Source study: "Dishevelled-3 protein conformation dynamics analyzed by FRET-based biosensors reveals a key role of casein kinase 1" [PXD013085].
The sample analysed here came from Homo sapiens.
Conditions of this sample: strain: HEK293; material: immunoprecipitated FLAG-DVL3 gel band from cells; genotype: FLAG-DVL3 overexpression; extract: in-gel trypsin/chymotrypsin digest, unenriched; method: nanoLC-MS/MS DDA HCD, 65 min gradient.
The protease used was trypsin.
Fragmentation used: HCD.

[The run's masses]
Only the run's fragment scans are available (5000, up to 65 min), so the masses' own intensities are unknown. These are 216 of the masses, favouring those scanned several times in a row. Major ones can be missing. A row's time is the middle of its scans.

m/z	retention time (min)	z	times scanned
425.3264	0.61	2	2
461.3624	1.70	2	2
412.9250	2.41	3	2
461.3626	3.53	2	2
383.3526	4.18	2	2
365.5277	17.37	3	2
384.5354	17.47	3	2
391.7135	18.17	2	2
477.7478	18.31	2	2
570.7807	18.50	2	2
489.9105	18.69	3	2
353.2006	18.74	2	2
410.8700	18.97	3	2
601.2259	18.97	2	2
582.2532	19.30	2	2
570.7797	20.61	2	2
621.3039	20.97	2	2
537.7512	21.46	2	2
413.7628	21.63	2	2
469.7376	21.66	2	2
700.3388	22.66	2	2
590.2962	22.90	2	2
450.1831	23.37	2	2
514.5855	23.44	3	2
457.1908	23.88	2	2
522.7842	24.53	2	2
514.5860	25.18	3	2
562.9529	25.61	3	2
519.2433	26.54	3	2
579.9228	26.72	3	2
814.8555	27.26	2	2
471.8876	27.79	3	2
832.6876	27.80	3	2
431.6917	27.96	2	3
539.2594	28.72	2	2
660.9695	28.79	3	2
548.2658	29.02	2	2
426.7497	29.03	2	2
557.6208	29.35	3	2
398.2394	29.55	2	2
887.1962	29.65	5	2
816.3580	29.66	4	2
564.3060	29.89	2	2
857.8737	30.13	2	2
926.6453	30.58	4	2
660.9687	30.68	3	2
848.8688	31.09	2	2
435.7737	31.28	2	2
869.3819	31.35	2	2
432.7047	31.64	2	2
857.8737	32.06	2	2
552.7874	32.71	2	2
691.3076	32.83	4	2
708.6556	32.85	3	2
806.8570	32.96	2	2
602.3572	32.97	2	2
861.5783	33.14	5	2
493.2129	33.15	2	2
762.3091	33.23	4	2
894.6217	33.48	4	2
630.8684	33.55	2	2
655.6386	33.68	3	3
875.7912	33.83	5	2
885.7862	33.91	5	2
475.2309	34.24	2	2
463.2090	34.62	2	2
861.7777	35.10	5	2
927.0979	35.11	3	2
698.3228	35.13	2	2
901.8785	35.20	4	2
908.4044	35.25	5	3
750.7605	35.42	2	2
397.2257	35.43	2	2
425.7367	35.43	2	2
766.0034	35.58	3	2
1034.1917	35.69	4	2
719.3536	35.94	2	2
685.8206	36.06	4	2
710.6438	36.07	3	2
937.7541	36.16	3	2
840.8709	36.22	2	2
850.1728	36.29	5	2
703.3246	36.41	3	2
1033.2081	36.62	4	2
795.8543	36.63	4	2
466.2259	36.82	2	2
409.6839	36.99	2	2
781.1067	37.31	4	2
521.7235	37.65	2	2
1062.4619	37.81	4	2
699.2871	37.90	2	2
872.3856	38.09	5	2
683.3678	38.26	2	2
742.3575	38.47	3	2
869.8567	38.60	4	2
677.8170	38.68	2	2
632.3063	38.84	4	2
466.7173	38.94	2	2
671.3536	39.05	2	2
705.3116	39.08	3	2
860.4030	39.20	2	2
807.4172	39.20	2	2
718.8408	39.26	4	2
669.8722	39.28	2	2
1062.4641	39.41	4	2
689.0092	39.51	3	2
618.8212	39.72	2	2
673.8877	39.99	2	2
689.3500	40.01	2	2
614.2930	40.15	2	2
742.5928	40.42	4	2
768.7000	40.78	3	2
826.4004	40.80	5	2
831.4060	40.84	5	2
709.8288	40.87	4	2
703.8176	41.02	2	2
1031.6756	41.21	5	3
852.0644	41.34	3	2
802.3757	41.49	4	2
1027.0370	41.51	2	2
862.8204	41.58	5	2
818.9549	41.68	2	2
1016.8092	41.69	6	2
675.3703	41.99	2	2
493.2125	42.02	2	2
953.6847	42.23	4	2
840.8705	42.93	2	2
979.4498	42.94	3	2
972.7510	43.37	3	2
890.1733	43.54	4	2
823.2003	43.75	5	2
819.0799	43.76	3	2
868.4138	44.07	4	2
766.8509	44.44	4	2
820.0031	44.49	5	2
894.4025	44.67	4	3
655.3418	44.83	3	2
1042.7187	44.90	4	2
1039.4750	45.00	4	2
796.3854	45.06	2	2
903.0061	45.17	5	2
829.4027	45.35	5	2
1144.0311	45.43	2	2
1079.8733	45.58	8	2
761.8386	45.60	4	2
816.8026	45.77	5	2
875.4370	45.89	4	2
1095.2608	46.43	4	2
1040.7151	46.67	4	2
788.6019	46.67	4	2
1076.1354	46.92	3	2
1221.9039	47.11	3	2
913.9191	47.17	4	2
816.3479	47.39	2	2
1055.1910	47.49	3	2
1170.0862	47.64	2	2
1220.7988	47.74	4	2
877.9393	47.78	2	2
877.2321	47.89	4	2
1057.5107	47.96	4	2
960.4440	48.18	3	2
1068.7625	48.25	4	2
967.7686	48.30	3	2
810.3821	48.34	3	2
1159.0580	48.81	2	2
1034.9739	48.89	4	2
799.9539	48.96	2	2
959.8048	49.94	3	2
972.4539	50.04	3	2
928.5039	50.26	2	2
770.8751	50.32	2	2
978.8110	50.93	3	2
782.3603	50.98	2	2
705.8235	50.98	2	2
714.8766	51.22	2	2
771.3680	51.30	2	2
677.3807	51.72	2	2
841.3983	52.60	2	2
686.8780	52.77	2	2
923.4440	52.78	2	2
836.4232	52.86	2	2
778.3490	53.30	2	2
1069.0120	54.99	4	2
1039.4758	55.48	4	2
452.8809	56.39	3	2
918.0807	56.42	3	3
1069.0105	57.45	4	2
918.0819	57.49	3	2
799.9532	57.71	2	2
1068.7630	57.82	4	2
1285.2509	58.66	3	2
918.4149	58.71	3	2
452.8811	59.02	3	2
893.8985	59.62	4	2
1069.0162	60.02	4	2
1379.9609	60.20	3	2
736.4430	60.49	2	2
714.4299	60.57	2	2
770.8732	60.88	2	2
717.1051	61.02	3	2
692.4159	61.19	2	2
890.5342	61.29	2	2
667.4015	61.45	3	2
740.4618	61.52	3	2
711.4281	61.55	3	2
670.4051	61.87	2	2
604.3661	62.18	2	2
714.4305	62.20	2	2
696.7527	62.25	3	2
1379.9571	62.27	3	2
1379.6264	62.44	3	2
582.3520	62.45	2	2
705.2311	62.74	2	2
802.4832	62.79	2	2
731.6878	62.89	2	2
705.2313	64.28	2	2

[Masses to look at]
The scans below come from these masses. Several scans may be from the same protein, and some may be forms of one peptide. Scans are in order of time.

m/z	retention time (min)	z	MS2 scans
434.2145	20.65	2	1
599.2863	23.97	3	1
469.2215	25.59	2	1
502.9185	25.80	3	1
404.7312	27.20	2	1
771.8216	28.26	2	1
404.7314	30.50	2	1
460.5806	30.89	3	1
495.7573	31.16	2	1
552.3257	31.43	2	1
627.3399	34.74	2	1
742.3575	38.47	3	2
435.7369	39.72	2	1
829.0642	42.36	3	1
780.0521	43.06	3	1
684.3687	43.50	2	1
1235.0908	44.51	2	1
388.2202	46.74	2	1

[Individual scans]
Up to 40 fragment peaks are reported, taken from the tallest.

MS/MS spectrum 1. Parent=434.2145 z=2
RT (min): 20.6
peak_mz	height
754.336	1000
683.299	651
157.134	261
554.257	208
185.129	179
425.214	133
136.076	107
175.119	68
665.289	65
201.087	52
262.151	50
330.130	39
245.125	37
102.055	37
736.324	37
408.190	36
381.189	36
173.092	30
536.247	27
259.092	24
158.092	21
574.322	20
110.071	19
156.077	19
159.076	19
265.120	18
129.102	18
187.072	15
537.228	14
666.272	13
Peptide matches: {"IAEEYSR": "99%"}
From: DNA replication licensing factor MCM3 (MCM3, P25205)
Peak identities: [(102.055, "imm E"), (136.076, "imm Y"), (157.134, "a2"), (158.092, "y1-NH3"), (173.092, "internal AE-CO"), (175.119, "y1"), (185.129, "b2"), (201.087, "internal AE"), (245.125, "y2-NH3"), (259.092, "internal EE"), (262.151, "y2"), (330.130, "internal AEE"), (408.190, "y3-NH3"), (425.214, "y3"), (536.247, "y4-H2O"), (537.228, "y4-NH3"), (554.257, "y4"), (665.289, "y5-H2O"), (666.272, "y5-NH3"), (683.299, "y5"), (736.324, "y6-H2O"), (754.336, "y6")]

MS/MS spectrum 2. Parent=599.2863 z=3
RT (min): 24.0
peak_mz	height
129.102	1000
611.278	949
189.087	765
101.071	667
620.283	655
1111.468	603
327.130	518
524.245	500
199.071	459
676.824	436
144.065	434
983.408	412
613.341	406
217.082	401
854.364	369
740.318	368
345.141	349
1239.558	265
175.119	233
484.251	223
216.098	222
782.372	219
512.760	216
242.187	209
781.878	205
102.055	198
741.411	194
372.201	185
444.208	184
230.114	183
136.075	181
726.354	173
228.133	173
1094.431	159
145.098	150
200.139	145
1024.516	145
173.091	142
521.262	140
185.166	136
Peptide matches: {"DTQVIKQENESGYER": "99%"}
From: Heterogeneous nuclear ribonucleoprotein U-like protein 1 (HNRNPUL1, Q9BUJ2)
Peak identities: [(101.071, "imm Q"), (102.055, "imm E"), (136.075, "imm Y"), (175.119, "y1"), (189.087, "a2"), (199.071, "b2-H2O"), (200.139, "internal QV-CO"), (217.082, "b2"), (228.133, "internal QV"), (230.114, "internal TQ"), (242.187, "internal IK"), (327.130, "b3-H2O"), (345.141, "b3"), (444.208, "b4"), (524.245, "y4"), (611.278, "y5"), (620.283, "y10(2+)"), (676.824, "y11(2+)"), (726.354, "y12(2+)"), (740.318, "y6"), (781.878, "y13-NH3(2+)"), (854.364, "y7"), (983.408, "y8"), (1094.431, "y9-NH3"), (1111.468, "y9"), (1239.558, "y10")]

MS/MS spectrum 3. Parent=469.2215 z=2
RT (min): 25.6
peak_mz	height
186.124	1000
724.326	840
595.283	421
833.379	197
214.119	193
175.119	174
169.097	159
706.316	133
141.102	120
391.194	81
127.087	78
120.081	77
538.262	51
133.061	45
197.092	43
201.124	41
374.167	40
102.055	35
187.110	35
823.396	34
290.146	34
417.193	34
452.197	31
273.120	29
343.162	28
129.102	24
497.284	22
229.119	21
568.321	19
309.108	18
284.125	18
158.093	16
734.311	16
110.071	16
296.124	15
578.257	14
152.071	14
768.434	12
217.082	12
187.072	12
Peptide matches: {"NVEGFTDR": "99%"}
From: Segment polarity protein dishevelled homolog DVL-3 (DVL3, Q92997)
Peak identities: [(102.055, "imm E"), (120.081, "imm F"), (158.093, "y1-NH3"), (175.119, "y1"), (186.124, "a2"), (187.072, "internal EG"), (197.092, "b2-NH3"), (201.124, "internal VE-CO"), (214.119, "b2"), (217.082, "internal TD"), (229.119, "internal VE"), (273.120, "y2-NH3"), (290.146, "y2"), (343.162, "b3"), (374.167, "y3-NH3"), (391.194, "y3"), (538.262, "y4"), (578.257, "y5-NH3"), (595.283, "y5"), (706.316, "y6-H2O"), (724.326, "y6"), (823.396, "y7")]

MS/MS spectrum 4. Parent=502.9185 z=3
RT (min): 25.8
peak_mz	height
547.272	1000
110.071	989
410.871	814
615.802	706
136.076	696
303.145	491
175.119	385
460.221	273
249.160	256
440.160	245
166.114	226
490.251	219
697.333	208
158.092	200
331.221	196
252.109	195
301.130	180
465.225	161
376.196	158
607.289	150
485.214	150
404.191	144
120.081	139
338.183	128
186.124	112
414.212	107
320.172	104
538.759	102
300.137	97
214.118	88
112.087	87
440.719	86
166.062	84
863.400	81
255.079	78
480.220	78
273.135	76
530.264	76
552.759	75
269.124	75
Peptide matches: {"LYHNVEGFTDRR": "99%"}
From: Segment polarity protein dishevelled homolog DVL-3 (DVL3, Q92997)
Peak identities: [(110.071, "imm H"), (112.087, "imm R-NH3"), (120.081, "imm F"), (136.076, "imm Y"), (158.092, "y1-NH3"), (166.114, "y2(2+)"), (175.119, "y1"), (186.124, "internal NV-CO"), (214.118, "internal NV"), (249.160, "a2"), (252.109, "internal HN"), (273.135, "internal YH-CO"), (301.130, "internal YH"), (331.221, "y2"), (376.196, "y6(2+)"), (410.871, "y10(3+)"), (414.212, "b3"), (440.719, "y7(2+)"), (465.225, "y11(3+)"), (480.220, "internal HNVE"), (490.251, "y8(2+)"), (530.264, "y4-NH3"), (538.759, "y9-NH3(2+)"), (547.272, "y9(2+)"), (607.289, "y10-NH3(2+)"), (615.802, "y10(2+)"), (697.333, "y11(2+)"), (863.400, "y7-NH3")]

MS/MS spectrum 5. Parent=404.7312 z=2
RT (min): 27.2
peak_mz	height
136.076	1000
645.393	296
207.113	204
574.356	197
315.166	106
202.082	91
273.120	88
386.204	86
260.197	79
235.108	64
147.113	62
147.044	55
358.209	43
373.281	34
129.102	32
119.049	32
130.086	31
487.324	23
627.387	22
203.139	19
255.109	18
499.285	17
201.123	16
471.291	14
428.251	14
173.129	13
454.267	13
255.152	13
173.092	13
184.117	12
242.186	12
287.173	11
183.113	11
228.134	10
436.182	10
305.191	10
Peptide matches: {"YASNLLK": "99%"}
From: Segment polarity protein dishevelled homolog DVL-3 (DVL3, Q92997)
Peak identities: [(129.102, "y1-H2O"), (130.086, "y1-NH3"), (136.076, "imm Y"), (147.113, "y1"), (202.082, "internal SN"), (207.113, "a2"), (228.134, "internal NL"), (235.108, "b2"), (242.186, "y2-H2O"), (255.109, "internal ASN-H2O"), (260.197, "y2"), (273.120, "internal ASN"), (315.166, "internal SNL"), (373.281, "y3"), (386.204, "internal ASNL"), (428.251, "internal SNLL"), (436.182, "b4"), (487.324, "y4"), (574.356, "y5"), (627.387, "y6-H2O"), (645.393, "y6")]

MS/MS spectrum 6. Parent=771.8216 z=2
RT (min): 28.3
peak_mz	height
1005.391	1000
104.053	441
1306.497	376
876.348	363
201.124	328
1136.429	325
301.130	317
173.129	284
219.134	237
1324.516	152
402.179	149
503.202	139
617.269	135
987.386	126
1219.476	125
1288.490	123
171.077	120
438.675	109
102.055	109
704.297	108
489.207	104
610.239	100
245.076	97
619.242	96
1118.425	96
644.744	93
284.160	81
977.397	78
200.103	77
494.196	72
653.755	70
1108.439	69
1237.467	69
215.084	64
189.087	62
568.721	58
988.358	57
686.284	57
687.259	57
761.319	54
Peptide matches: {"YHTSQSGDEMTSLS": "99%"}
From: Heat shock protein HSP 90-beta (HSP90AB1, P08238)
Peak identities: [(102.055, "imm E"), (104.053, "imm M"), (171.077, "internal TS-H2O"), (189.087, "internal TS"), (201.124, "y2-H2O"), (219.134, "y2"), (245.076, "internal DE"), (301.130, "b2"), (402.179, "b3"), (438.675, "b8(2+)"), (489.207, "b4"), (494.196, "b9-H2O(2+)"), (503.202, "b9(2+)"), (568.721, "b10(2+)"), (610.239, "b11-H2O(2+)"), (617.269, "b5"), (619.242, "b11(2+)"), (653.755, "b12-H2O(2+)"), (686.284, "b6-H2O"), (704.297, "b6"), (761.319, "b7"), (876.348, "b8"), (977.397, "a9"), (987.386, "b9-H2O"), (988.358, "b9-NH3"), (1005.391, "b9"), (1108.439, "a10"), (1118.425, "b10-H2O"), (1136.429, "b10"), (1219.476, "b11-H2O"), (1237.467, "b11"), (1306.497, "b12-H2O"), (1324.516, "b12")]

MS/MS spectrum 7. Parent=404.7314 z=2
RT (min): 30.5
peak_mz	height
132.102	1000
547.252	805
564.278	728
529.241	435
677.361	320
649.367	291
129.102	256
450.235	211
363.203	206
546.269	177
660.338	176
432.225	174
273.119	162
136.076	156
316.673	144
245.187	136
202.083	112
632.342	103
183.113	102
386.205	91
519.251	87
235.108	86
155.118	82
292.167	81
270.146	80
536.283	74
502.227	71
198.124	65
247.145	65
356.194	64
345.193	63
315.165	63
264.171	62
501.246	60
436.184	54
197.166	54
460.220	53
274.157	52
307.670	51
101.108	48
Peptide matches: {"KYASNLL": "98%"}
From: Segment polarity protein dishevelled homolog DVL-3 (DVL3, Q92997)
Peak identities: [(101.108, "a1"), (132.102, "y1"), (136.076, "imm Y"), (202.083, "internal SN"), (235.108, "internal YA"), (245.187, "y2"), (264.171, "a2"), (273.119, "internal ASN"), (274.157, "b2-H2O"), (292.167, "b2"), (315.165, "internal SNL"), (345.193, "b3-H2O"), (363.203, "b3"), (386.205, "internal ASNL"), (432.225, "b4-H2O"), (436.184, "internal YASN"), (450.235, "b4"), (536.283, "a5"), (546.269, "b5-H2O"), (547.252, "b5-NH3"), (564.278, "b5"), (649.367, "a6"), (660.338, "b6-NH3"), (677.361, "b6")]

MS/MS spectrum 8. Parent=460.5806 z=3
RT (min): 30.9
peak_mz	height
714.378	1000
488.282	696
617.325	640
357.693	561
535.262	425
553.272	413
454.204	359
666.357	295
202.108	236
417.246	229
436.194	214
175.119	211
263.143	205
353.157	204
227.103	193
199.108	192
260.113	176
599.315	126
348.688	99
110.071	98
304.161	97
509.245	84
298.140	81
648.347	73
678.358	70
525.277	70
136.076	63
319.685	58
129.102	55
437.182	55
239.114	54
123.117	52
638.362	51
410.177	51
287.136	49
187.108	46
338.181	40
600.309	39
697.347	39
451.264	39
Peptide matches: {"TNHTVLPEALER": "99%"}
From: Glycogen phosphorylase, liver form (PYGL, P06737) (or a close relative)
Peak identities: [(110.071, "imm H"), (175.119, "y1"), (199.108, "internal PE-CO"), (227.103, "internal PE"), (239.114, "internal HT"), (287.136, "y2-NH3"), (298.140, "internal PEA"), (304.161, "y2"), (338.181, "internal HTV"), (348.688, "y6-H2O(2+)"), (353.157, "b3"), (357.693, "y6(2+)"), (417.246, "y3"), (436.194, "b4-H2O"), (437.182, "b4-NH3"), (451.264, "internal HTVL"), (454.204, "b4"), (488.282, "y4"), (525.277, "a5"), (535.262, "b5-H2O"), (553.272, "b5"), (599.315, "y5-H2O"), (617.325, "y5"), (638.362, "a6"), (648.347, "b6-H2O"), (666.357, "b6"), (697.347, "y6-NH3"), (714.378, "y6")]

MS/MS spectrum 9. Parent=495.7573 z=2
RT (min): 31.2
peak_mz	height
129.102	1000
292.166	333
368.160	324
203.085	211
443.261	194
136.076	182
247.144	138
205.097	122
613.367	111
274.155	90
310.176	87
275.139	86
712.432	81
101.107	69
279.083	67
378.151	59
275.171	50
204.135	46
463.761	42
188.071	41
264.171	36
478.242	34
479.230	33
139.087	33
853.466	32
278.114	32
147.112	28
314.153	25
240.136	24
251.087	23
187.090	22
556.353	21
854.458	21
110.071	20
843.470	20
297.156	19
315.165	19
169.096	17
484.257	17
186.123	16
Peptide matches: {"M[+15.9949]MVGLPAAGK": "90%", "MM[+15.9949]VGLPAAGK": "10%"}
The doubt is over which residue is modified.
From: Heterogeneous nuclear ribonucleoprotein U-like protein 1 (HNRNPUL1, Q9BUJ2)
Peak identities (best match): [(101.107, "imm K"), (129.102, "y1-H2O"), (147.112, "y1"), (186.123, "y2-H2O"), (204.135, "y2"), (251.087, "a2"), (275.171, "y3"), (279.083, "b2"), (314.153, "b3-CH4SO"), (378.151, "b3"), (443.261, "y5"), (463.761, "p-CH4SO(2+)"), (484.257, "b5-CH4SO"), (613.367, "y7"), (712.432, "y8"), (843.470, "y9")]

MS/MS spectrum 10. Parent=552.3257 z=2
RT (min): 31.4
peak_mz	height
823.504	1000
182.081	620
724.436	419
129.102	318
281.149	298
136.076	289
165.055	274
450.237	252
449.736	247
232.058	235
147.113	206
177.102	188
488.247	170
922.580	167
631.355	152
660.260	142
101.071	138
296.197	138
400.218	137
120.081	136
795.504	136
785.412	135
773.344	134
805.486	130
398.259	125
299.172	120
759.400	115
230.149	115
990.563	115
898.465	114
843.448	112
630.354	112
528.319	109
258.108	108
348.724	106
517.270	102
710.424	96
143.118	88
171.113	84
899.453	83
Peptide matches: {"IGQTKPVVVY": "99%"}
From: Lymphoid-specific helicase (HELLS, Q9NRZ9)
Peak identities: [(101.071, "imm Q"), (136.076, "imm Y"), (143.118, "a2"), (171.113, "b2"), (182.081, "y1"), (230.149, "internal TK"), (281.149, "y2"), (296.197, "internal PVV"), (299.172, "b3"), (400.218, "b4"), (528.319, "b5"), (724.436, "b7"), (795.504, "a8"), (805.486, "y7"), (823.504, "b8"), (922.580, "b9"), (990.563, "y9")]

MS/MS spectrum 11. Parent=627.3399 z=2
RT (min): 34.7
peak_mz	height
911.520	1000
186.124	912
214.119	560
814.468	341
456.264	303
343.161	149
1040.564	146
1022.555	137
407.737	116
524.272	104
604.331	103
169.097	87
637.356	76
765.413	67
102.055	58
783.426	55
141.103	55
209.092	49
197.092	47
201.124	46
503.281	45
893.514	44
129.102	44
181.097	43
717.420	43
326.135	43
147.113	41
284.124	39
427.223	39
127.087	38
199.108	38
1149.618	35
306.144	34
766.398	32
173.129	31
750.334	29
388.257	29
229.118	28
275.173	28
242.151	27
Peptide matches: {"NVEPPLTDLQK": "99%"}
From: Cell division cycle 5-like protein (CDC5L, Q99459)
Peak identities: [(102.055, "imm E"), (129.102, "y1-H2O"), (147.113, "y1"), (186.124, "a2"), (197.092, "b2-NH3"), (201.124, "internal VE-CO"), (214.119, "b2"), (229.118, "internal VE"), (242.151, "internal LQ"), (275.173, "y2"), (326.135, "b3-NH3"), (343.161, "b3"), (388.257, "y3"), (407.737, "y7(2+)"), (456.264, "y8(2+)"), (503.281, "y4"), (524.272, "internal PPLTD"), (604.331, "y5"), (637.356, "internal PPLTDL"), (717.420, "y6"), (814.468, "y7"), (893.514, "y8-H2O"), (911.520, "y8"), (1022.555, "y9-H2O"), (1040.564, "y9")]

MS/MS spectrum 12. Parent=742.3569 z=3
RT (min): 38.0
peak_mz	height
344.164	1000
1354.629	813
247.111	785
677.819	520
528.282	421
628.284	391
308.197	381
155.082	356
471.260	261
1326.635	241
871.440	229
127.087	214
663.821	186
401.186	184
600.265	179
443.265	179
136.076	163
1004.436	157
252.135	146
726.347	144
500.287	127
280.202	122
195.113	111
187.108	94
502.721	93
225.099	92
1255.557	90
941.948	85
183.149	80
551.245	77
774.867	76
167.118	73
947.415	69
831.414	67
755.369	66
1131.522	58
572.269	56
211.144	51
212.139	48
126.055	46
Peptide matches: {"SHHTHPSYGPPGVPPLYGPPM": "99%"}
From: Segment polarity protein dishevelled homolog DVL-3 (DVL3, Q92997)
Peak identities: [(127.087, "internal GP-CO"), (136.076, "imm Y"), (155.082, "internal GP"), (167.118, "internal PP-CO"), (183.149, "internal PL-CO"), (195.113, "internal PP"), (211.144, "internal PL"), (225.099, "b2"), (247.111, "y2"), (252.135, "internal GPP"), (308.197, "internal PPL"), (344.164, "y3"), (401.186, "y4"), (471.260, "internal PPLY"), (502.721, "b9(2+)"), (528.282, "internal PPLYG"), (551.245, "b10(2+)"), (572.269, "a5"), (600.265, "b5"), (628.284, "b12(2+)"), (677.819, "b13(2+)"), (726.347, "b14(2+)"), (774.867, "b15(2+)"), (831.414, "b16(2+)"), (871.440, "y8"), (947.415, "b8"), (1004.436, "b9"), (1255.557, "b12"), (1326.635, "a13"), (1354.629, "b13")]

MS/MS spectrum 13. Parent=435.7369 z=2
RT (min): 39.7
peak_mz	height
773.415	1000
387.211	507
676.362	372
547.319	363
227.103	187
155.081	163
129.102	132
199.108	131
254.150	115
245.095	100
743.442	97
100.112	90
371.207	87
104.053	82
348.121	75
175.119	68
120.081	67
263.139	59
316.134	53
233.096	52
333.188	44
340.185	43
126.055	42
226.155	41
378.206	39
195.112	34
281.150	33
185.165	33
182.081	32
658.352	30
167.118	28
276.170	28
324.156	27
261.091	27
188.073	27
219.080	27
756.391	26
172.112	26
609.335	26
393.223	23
Peptide matches: {"PPELTASR": "99%"}
From: Segment polarity protein dishevelled homolog DVL-3 (DVL3, Q92997) (or a close relative)
Peak identities: [(167.118, "a2"), (175.119, "y1"), (195.112, "b2"), (199.108, "internal PE-CO"), (227.103, "internal PE"), (324.156, "b3"), (333.188, "y3"), (340.185, "internal PEL"), (378.206, "y7-H2O(2+)"), (387.211, "y7(2+)"), (547.319, "y5"), (658.352, "y6-H2O"), (676.362, "y6"), (756.391, "y7-NH3"), (773.415, "y7")]

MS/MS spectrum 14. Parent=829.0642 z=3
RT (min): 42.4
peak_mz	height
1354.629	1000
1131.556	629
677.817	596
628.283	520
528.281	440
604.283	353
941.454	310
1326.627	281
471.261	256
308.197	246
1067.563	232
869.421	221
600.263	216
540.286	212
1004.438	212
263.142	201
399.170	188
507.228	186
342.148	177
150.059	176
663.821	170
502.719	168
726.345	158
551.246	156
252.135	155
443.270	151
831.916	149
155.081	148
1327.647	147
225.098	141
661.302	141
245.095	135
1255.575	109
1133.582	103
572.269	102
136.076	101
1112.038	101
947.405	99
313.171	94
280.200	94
Compared with scan 12, this peptide measures about 260.12 Da heavier. Shared peaks include that scan's b8, b9, b9(2+), b10(2+), b12(2+), b13, b13(2+) and b14(2+). Moved by the same mass: that scan's y2 to 507.228 (y4 here), y3 to 604.283 (y5 here), y4 to 661.302 (y6 here), y8 to 1131.556 (y10 here).
Peptide matches: {"SHHTHPSYGPPGVPPLYGPPM[+15.9949]LM": "98%"}
From: Segment polarity protein dishevelled homolog DVL-3 (DVL3, Q92997)
Peak identities: [(136.076, "imm Y"), (150.059, "y1"), (155.081, "internal GP"), (225.098, "b2"), (245.095, "internal PM[+15.9949]"), (252.135, "internal GPP"), (263.142, "y2"), (308.197, "internal PPL"), (342.148, "internal PPM[+15.9949]"), (399.170, "internal GPPM[+15.9949]"), (471.261, "internal PPLY"), (502.719, "b9(2+)"), (507.228, "y4"), (528.281, "internal PPLYG"), (540.286, "y5-CH4SO"), (551.246, "b10(2+)"), (572.269, "a5"), (600.263, "b5"), (604.283, "y5"), (628.283, "b12(2+)"), (661.302, "y6"), (677.817, "b13(2+)"), (726.345, "b14(2+)"), (941.454, "b18(2+)"), (947.405, "b8"), (1004.438, "b9"), (1067.563, "y10-CH4SO"), (1131.556, "y10"), (1326.627, "a13"), (1354.629, "b13")]

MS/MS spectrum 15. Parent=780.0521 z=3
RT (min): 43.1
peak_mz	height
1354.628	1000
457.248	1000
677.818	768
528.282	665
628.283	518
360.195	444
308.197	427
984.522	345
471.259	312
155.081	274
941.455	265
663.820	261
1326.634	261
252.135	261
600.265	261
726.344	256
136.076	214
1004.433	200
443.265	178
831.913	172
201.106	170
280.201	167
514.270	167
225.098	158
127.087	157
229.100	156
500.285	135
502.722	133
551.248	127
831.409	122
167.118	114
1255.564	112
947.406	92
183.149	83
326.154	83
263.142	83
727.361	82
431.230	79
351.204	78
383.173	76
Relative to scan 12, the neutral mass is about 113.09 Da heavier. Recurring here: that scan's b9(2+), b10(2+), b12, b12(2+), b13, b13(2+), b14(2+) and b16(2+). Moved by the same mass: that scan's y2 to 360.195 (y3 here), y3 to 457.248 (y4 here), y4 to 514.270 (y5 here), y8 to 984.522 (y9 here).
Peptide matches: {"SHHTHPSYGPPGVPPLYGPPML": "99%"}
From: Segment polarity protein dishevelled homolog DVL-3 (DVL3, Q92997)
Peak identities: [(127.087, "internal GP-CO"), (136.076, "imm Y"), (155.081, "internal GP"), (201.106, "internal PM-CO"), (225.098, "b2"), (229.100, "internal PM"), (252.135, "internal GPP"), (263.142, "y2"), (308.197, "internal PPL"), (326.154, "internal PPM"), (351.204, "internal PPGV"), (360.195, "y3"), (383.173, "internal GPPM"), (431.230, "internal PLYG"), (457.248, "y4"), (471.259, "internal PPLY"), (502.722, "b9(2+)"), (514.270, "y5"), (528.282, "internal PPLYG"), (551.248, "b10(2+)"), (600.265, "b5"), (628.283, "b12(2+)"), (677.818, "b13(2+)"), (726.344, "b14(2+)"), (831.409, "b16(2+)"), (831.913, "b16(2+) isotope"), (941.455, "b18(2+)"), (947.406, "b8"), (984.522, "y9"), (1004.433, "b9"), (1255.564, "b12"), (1326.634, "a13"), (1354.628, "b13")]

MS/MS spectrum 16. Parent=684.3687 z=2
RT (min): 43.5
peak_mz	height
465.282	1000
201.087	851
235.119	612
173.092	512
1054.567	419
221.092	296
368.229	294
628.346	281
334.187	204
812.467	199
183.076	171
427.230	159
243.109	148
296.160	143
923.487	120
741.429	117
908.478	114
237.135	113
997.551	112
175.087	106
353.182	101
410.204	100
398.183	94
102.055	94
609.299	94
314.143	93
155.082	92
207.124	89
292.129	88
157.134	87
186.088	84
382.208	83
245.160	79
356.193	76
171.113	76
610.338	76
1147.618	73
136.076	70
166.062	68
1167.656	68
Peptide matches: {"EALGGQALYPHVL": "99%"}
From: Heterogeneous nuclear ribonucleoprotein U-like protein 1 (HNRNPUL1, Q9BUJ2)
Peak identities: [(102.055, "a1"), (136.076, "imm Y"), (171.113, "internal LG"), (173.092, "a2"), (183.076, "b2-H2O"), (186.088, "internal GQ"), (201.087, "b2"), (207.124, "internal PH-CO"), (235.119, "internal PH"), (237.135, "internal HV"), (243.109, "internal GGQ"), (296.160, "b3-H2O"), (314.143, "internal GGQA"), (334.187, "internal PHV"), (353.182, "b4-H2O"), (356.193, "internal LGGQ"), (368.229, "y3"), (398.183, "internal YPH"), (410.204, "b5-H2O"), (465.282, "y4"), (609.299, "b7-H2O"), (628.346, "y5"), (741.429, "y6"), (812.467, "y7"), (997.551, "y9"), (1054.567, "y10"), (1167.656, "y11")]

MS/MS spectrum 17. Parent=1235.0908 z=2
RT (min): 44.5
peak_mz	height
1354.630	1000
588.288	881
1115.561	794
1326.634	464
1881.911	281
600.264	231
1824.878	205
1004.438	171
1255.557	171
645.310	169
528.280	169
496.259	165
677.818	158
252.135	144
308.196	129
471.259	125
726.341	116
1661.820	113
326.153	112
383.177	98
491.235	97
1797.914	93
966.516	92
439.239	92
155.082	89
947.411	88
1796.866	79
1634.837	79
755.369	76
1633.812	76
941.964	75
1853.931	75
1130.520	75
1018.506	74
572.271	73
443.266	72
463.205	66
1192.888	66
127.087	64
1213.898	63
Compared with scan 14, this peptide measures about 16.00 Da lighter. The peaks in common include that scan's b5, b8, b9, b13, b13(2+) and b14(2+). Shifted by that mass: scan 14's y4 to 491.235, y5 to 588.288, y6 to 645.310, y10 to 1115.561.
Peptide matches: {"SHHTHPSYGPPGVPPLYGPPMLM": "99%"}
From: Segment polarity protein dishevelled homolog DVL-3 (DVL3, Q92997)
Peak identities: [(127.087, "internal GP-CO"), (155.082, "internal GP"), (252.135, "internal GPP"), (308.196, "internal PPL"), (326.153, "internal PPM"), (383.177, "internal GPPM"), (439.239, "internal PPML"), (463.205, "b4"), (471.259, "internal PPLY"), (491.235, "y4"), (528.280, "internal PPLYG"), (572.271, "a5"), (588.288, "y5"), (600.264, "b5"), (645.310, "y6"), (677.818, "b13(2+)"), (726.341, "b14(2+)"), (947.411, "b8"), (1004.438, "b9"), (1018.506, "y9"), (1115.561, "y10"), (1255.557, "b12"), (1326.634, "a13"), (1354.630, "b13"), (1661.820, "b16"), (1824.878, "b17"), (1881.911, "b18")]

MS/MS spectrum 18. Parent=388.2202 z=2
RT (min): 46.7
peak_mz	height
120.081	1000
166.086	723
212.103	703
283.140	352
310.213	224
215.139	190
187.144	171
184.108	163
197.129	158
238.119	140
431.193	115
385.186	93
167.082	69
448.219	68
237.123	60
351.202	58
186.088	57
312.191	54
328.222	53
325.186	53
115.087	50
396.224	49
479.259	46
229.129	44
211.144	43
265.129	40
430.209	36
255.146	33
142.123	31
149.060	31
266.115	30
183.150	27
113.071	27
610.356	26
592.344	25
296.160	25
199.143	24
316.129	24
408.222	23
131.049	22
Peptide matches: {"ITIPNAF": "95%"}
From: Segment polarity protein dishevelled homolog DVL-3 (DVL3, Q92997) (or a close relative)
Peak identities: [(120.081, "imm F"), (166.086, "y1"), (183.150, "internal IP-CO"), (184.108, "internal PN-CO"), (186.088, "internal NA"), (187.144, "a2"), (197.129, "b2-H2O"), (211.144, "internal IP"), (212.103, "internal PN"), (215.139, "b2"), (237.123, "y2"), (283.140, "internal PNA"), (310.213, "b3-H2O"), (312.191, "internal TIP"), (325.186, "internal IPN"), (328.222, "b3"), (396.224, "internal IPNA"), (430.209, "y4-H2O"), (431.193, "y4-NH3"), (448.219, "y4"), (592.344, "b6-H2O"), (610.356, "b6")]

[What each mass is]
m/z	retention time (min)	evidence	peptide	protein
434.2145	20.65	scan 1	IAEEYSR	MCM3
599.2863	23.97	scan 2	DTQVIKQENESGYER	HNRNPUL1
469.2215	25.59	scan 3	NVEGFTDR	DVL3
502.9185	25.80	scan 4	LYHNVEGFTDRR	DVL3
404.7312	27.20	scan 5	YASNLLK	DVL3
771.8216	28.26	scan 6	YHTSQSGDEMTSLS	HSP90AB1
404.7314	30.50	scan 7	KYASNLL	DVL3
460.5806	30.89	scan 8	TNHTVLPEALER	PYGL (or a close relative)
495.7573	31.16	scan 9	M[+15.9949]MVGLPAAGK (site uncertain)	HNRNPUL1
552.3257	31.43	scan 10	IGQTKPVVVY	HELLS
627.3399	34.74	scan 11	NVEPPLTDLQK	CDC5L
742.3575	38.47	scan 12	SHHTHPSYGPPGVPPLYGPPM	DVL3
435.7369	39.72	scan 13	PPELTASR	DVL3 (or a close relative)
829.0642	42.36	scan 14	SHHTHPSYGPPGVPPLYGPPM[+15.9949]LM	DVL3
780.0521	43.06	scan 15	SHHTHPSYGPPGVPPLYGPPML	DVL3
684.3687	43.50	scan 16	EALGGQALYPHVL	HNRNPUL1
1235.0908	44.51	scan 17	SHHTHPSYGPPGVPPLYGPPMLM	DVL3
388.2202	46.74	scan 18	ITIPNAF	DVL3 (or a close relative)

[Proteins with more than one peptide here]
- Scans 2, 9 and 16: 3 peptides of Heterogeneous nuclear ribonucleoprotein U-like protein 1 (HNRNPUL1, Q9BUJ2). These scans cover residues 112-126, 361-373 and 425-434 of its 856 residues.
- Scans 3, 4, 5, 7, 12, 13, 14, 15, 17 and 18: 9 peptides of Segment polarity protein dishevelled homolog DVL-3 (DVL3, Q92997). These scans cover residues 436-442, 451-462, 466-473, 646-668 and 691-698 of its 716 residues. 2 of the peptides could also come from a close relative.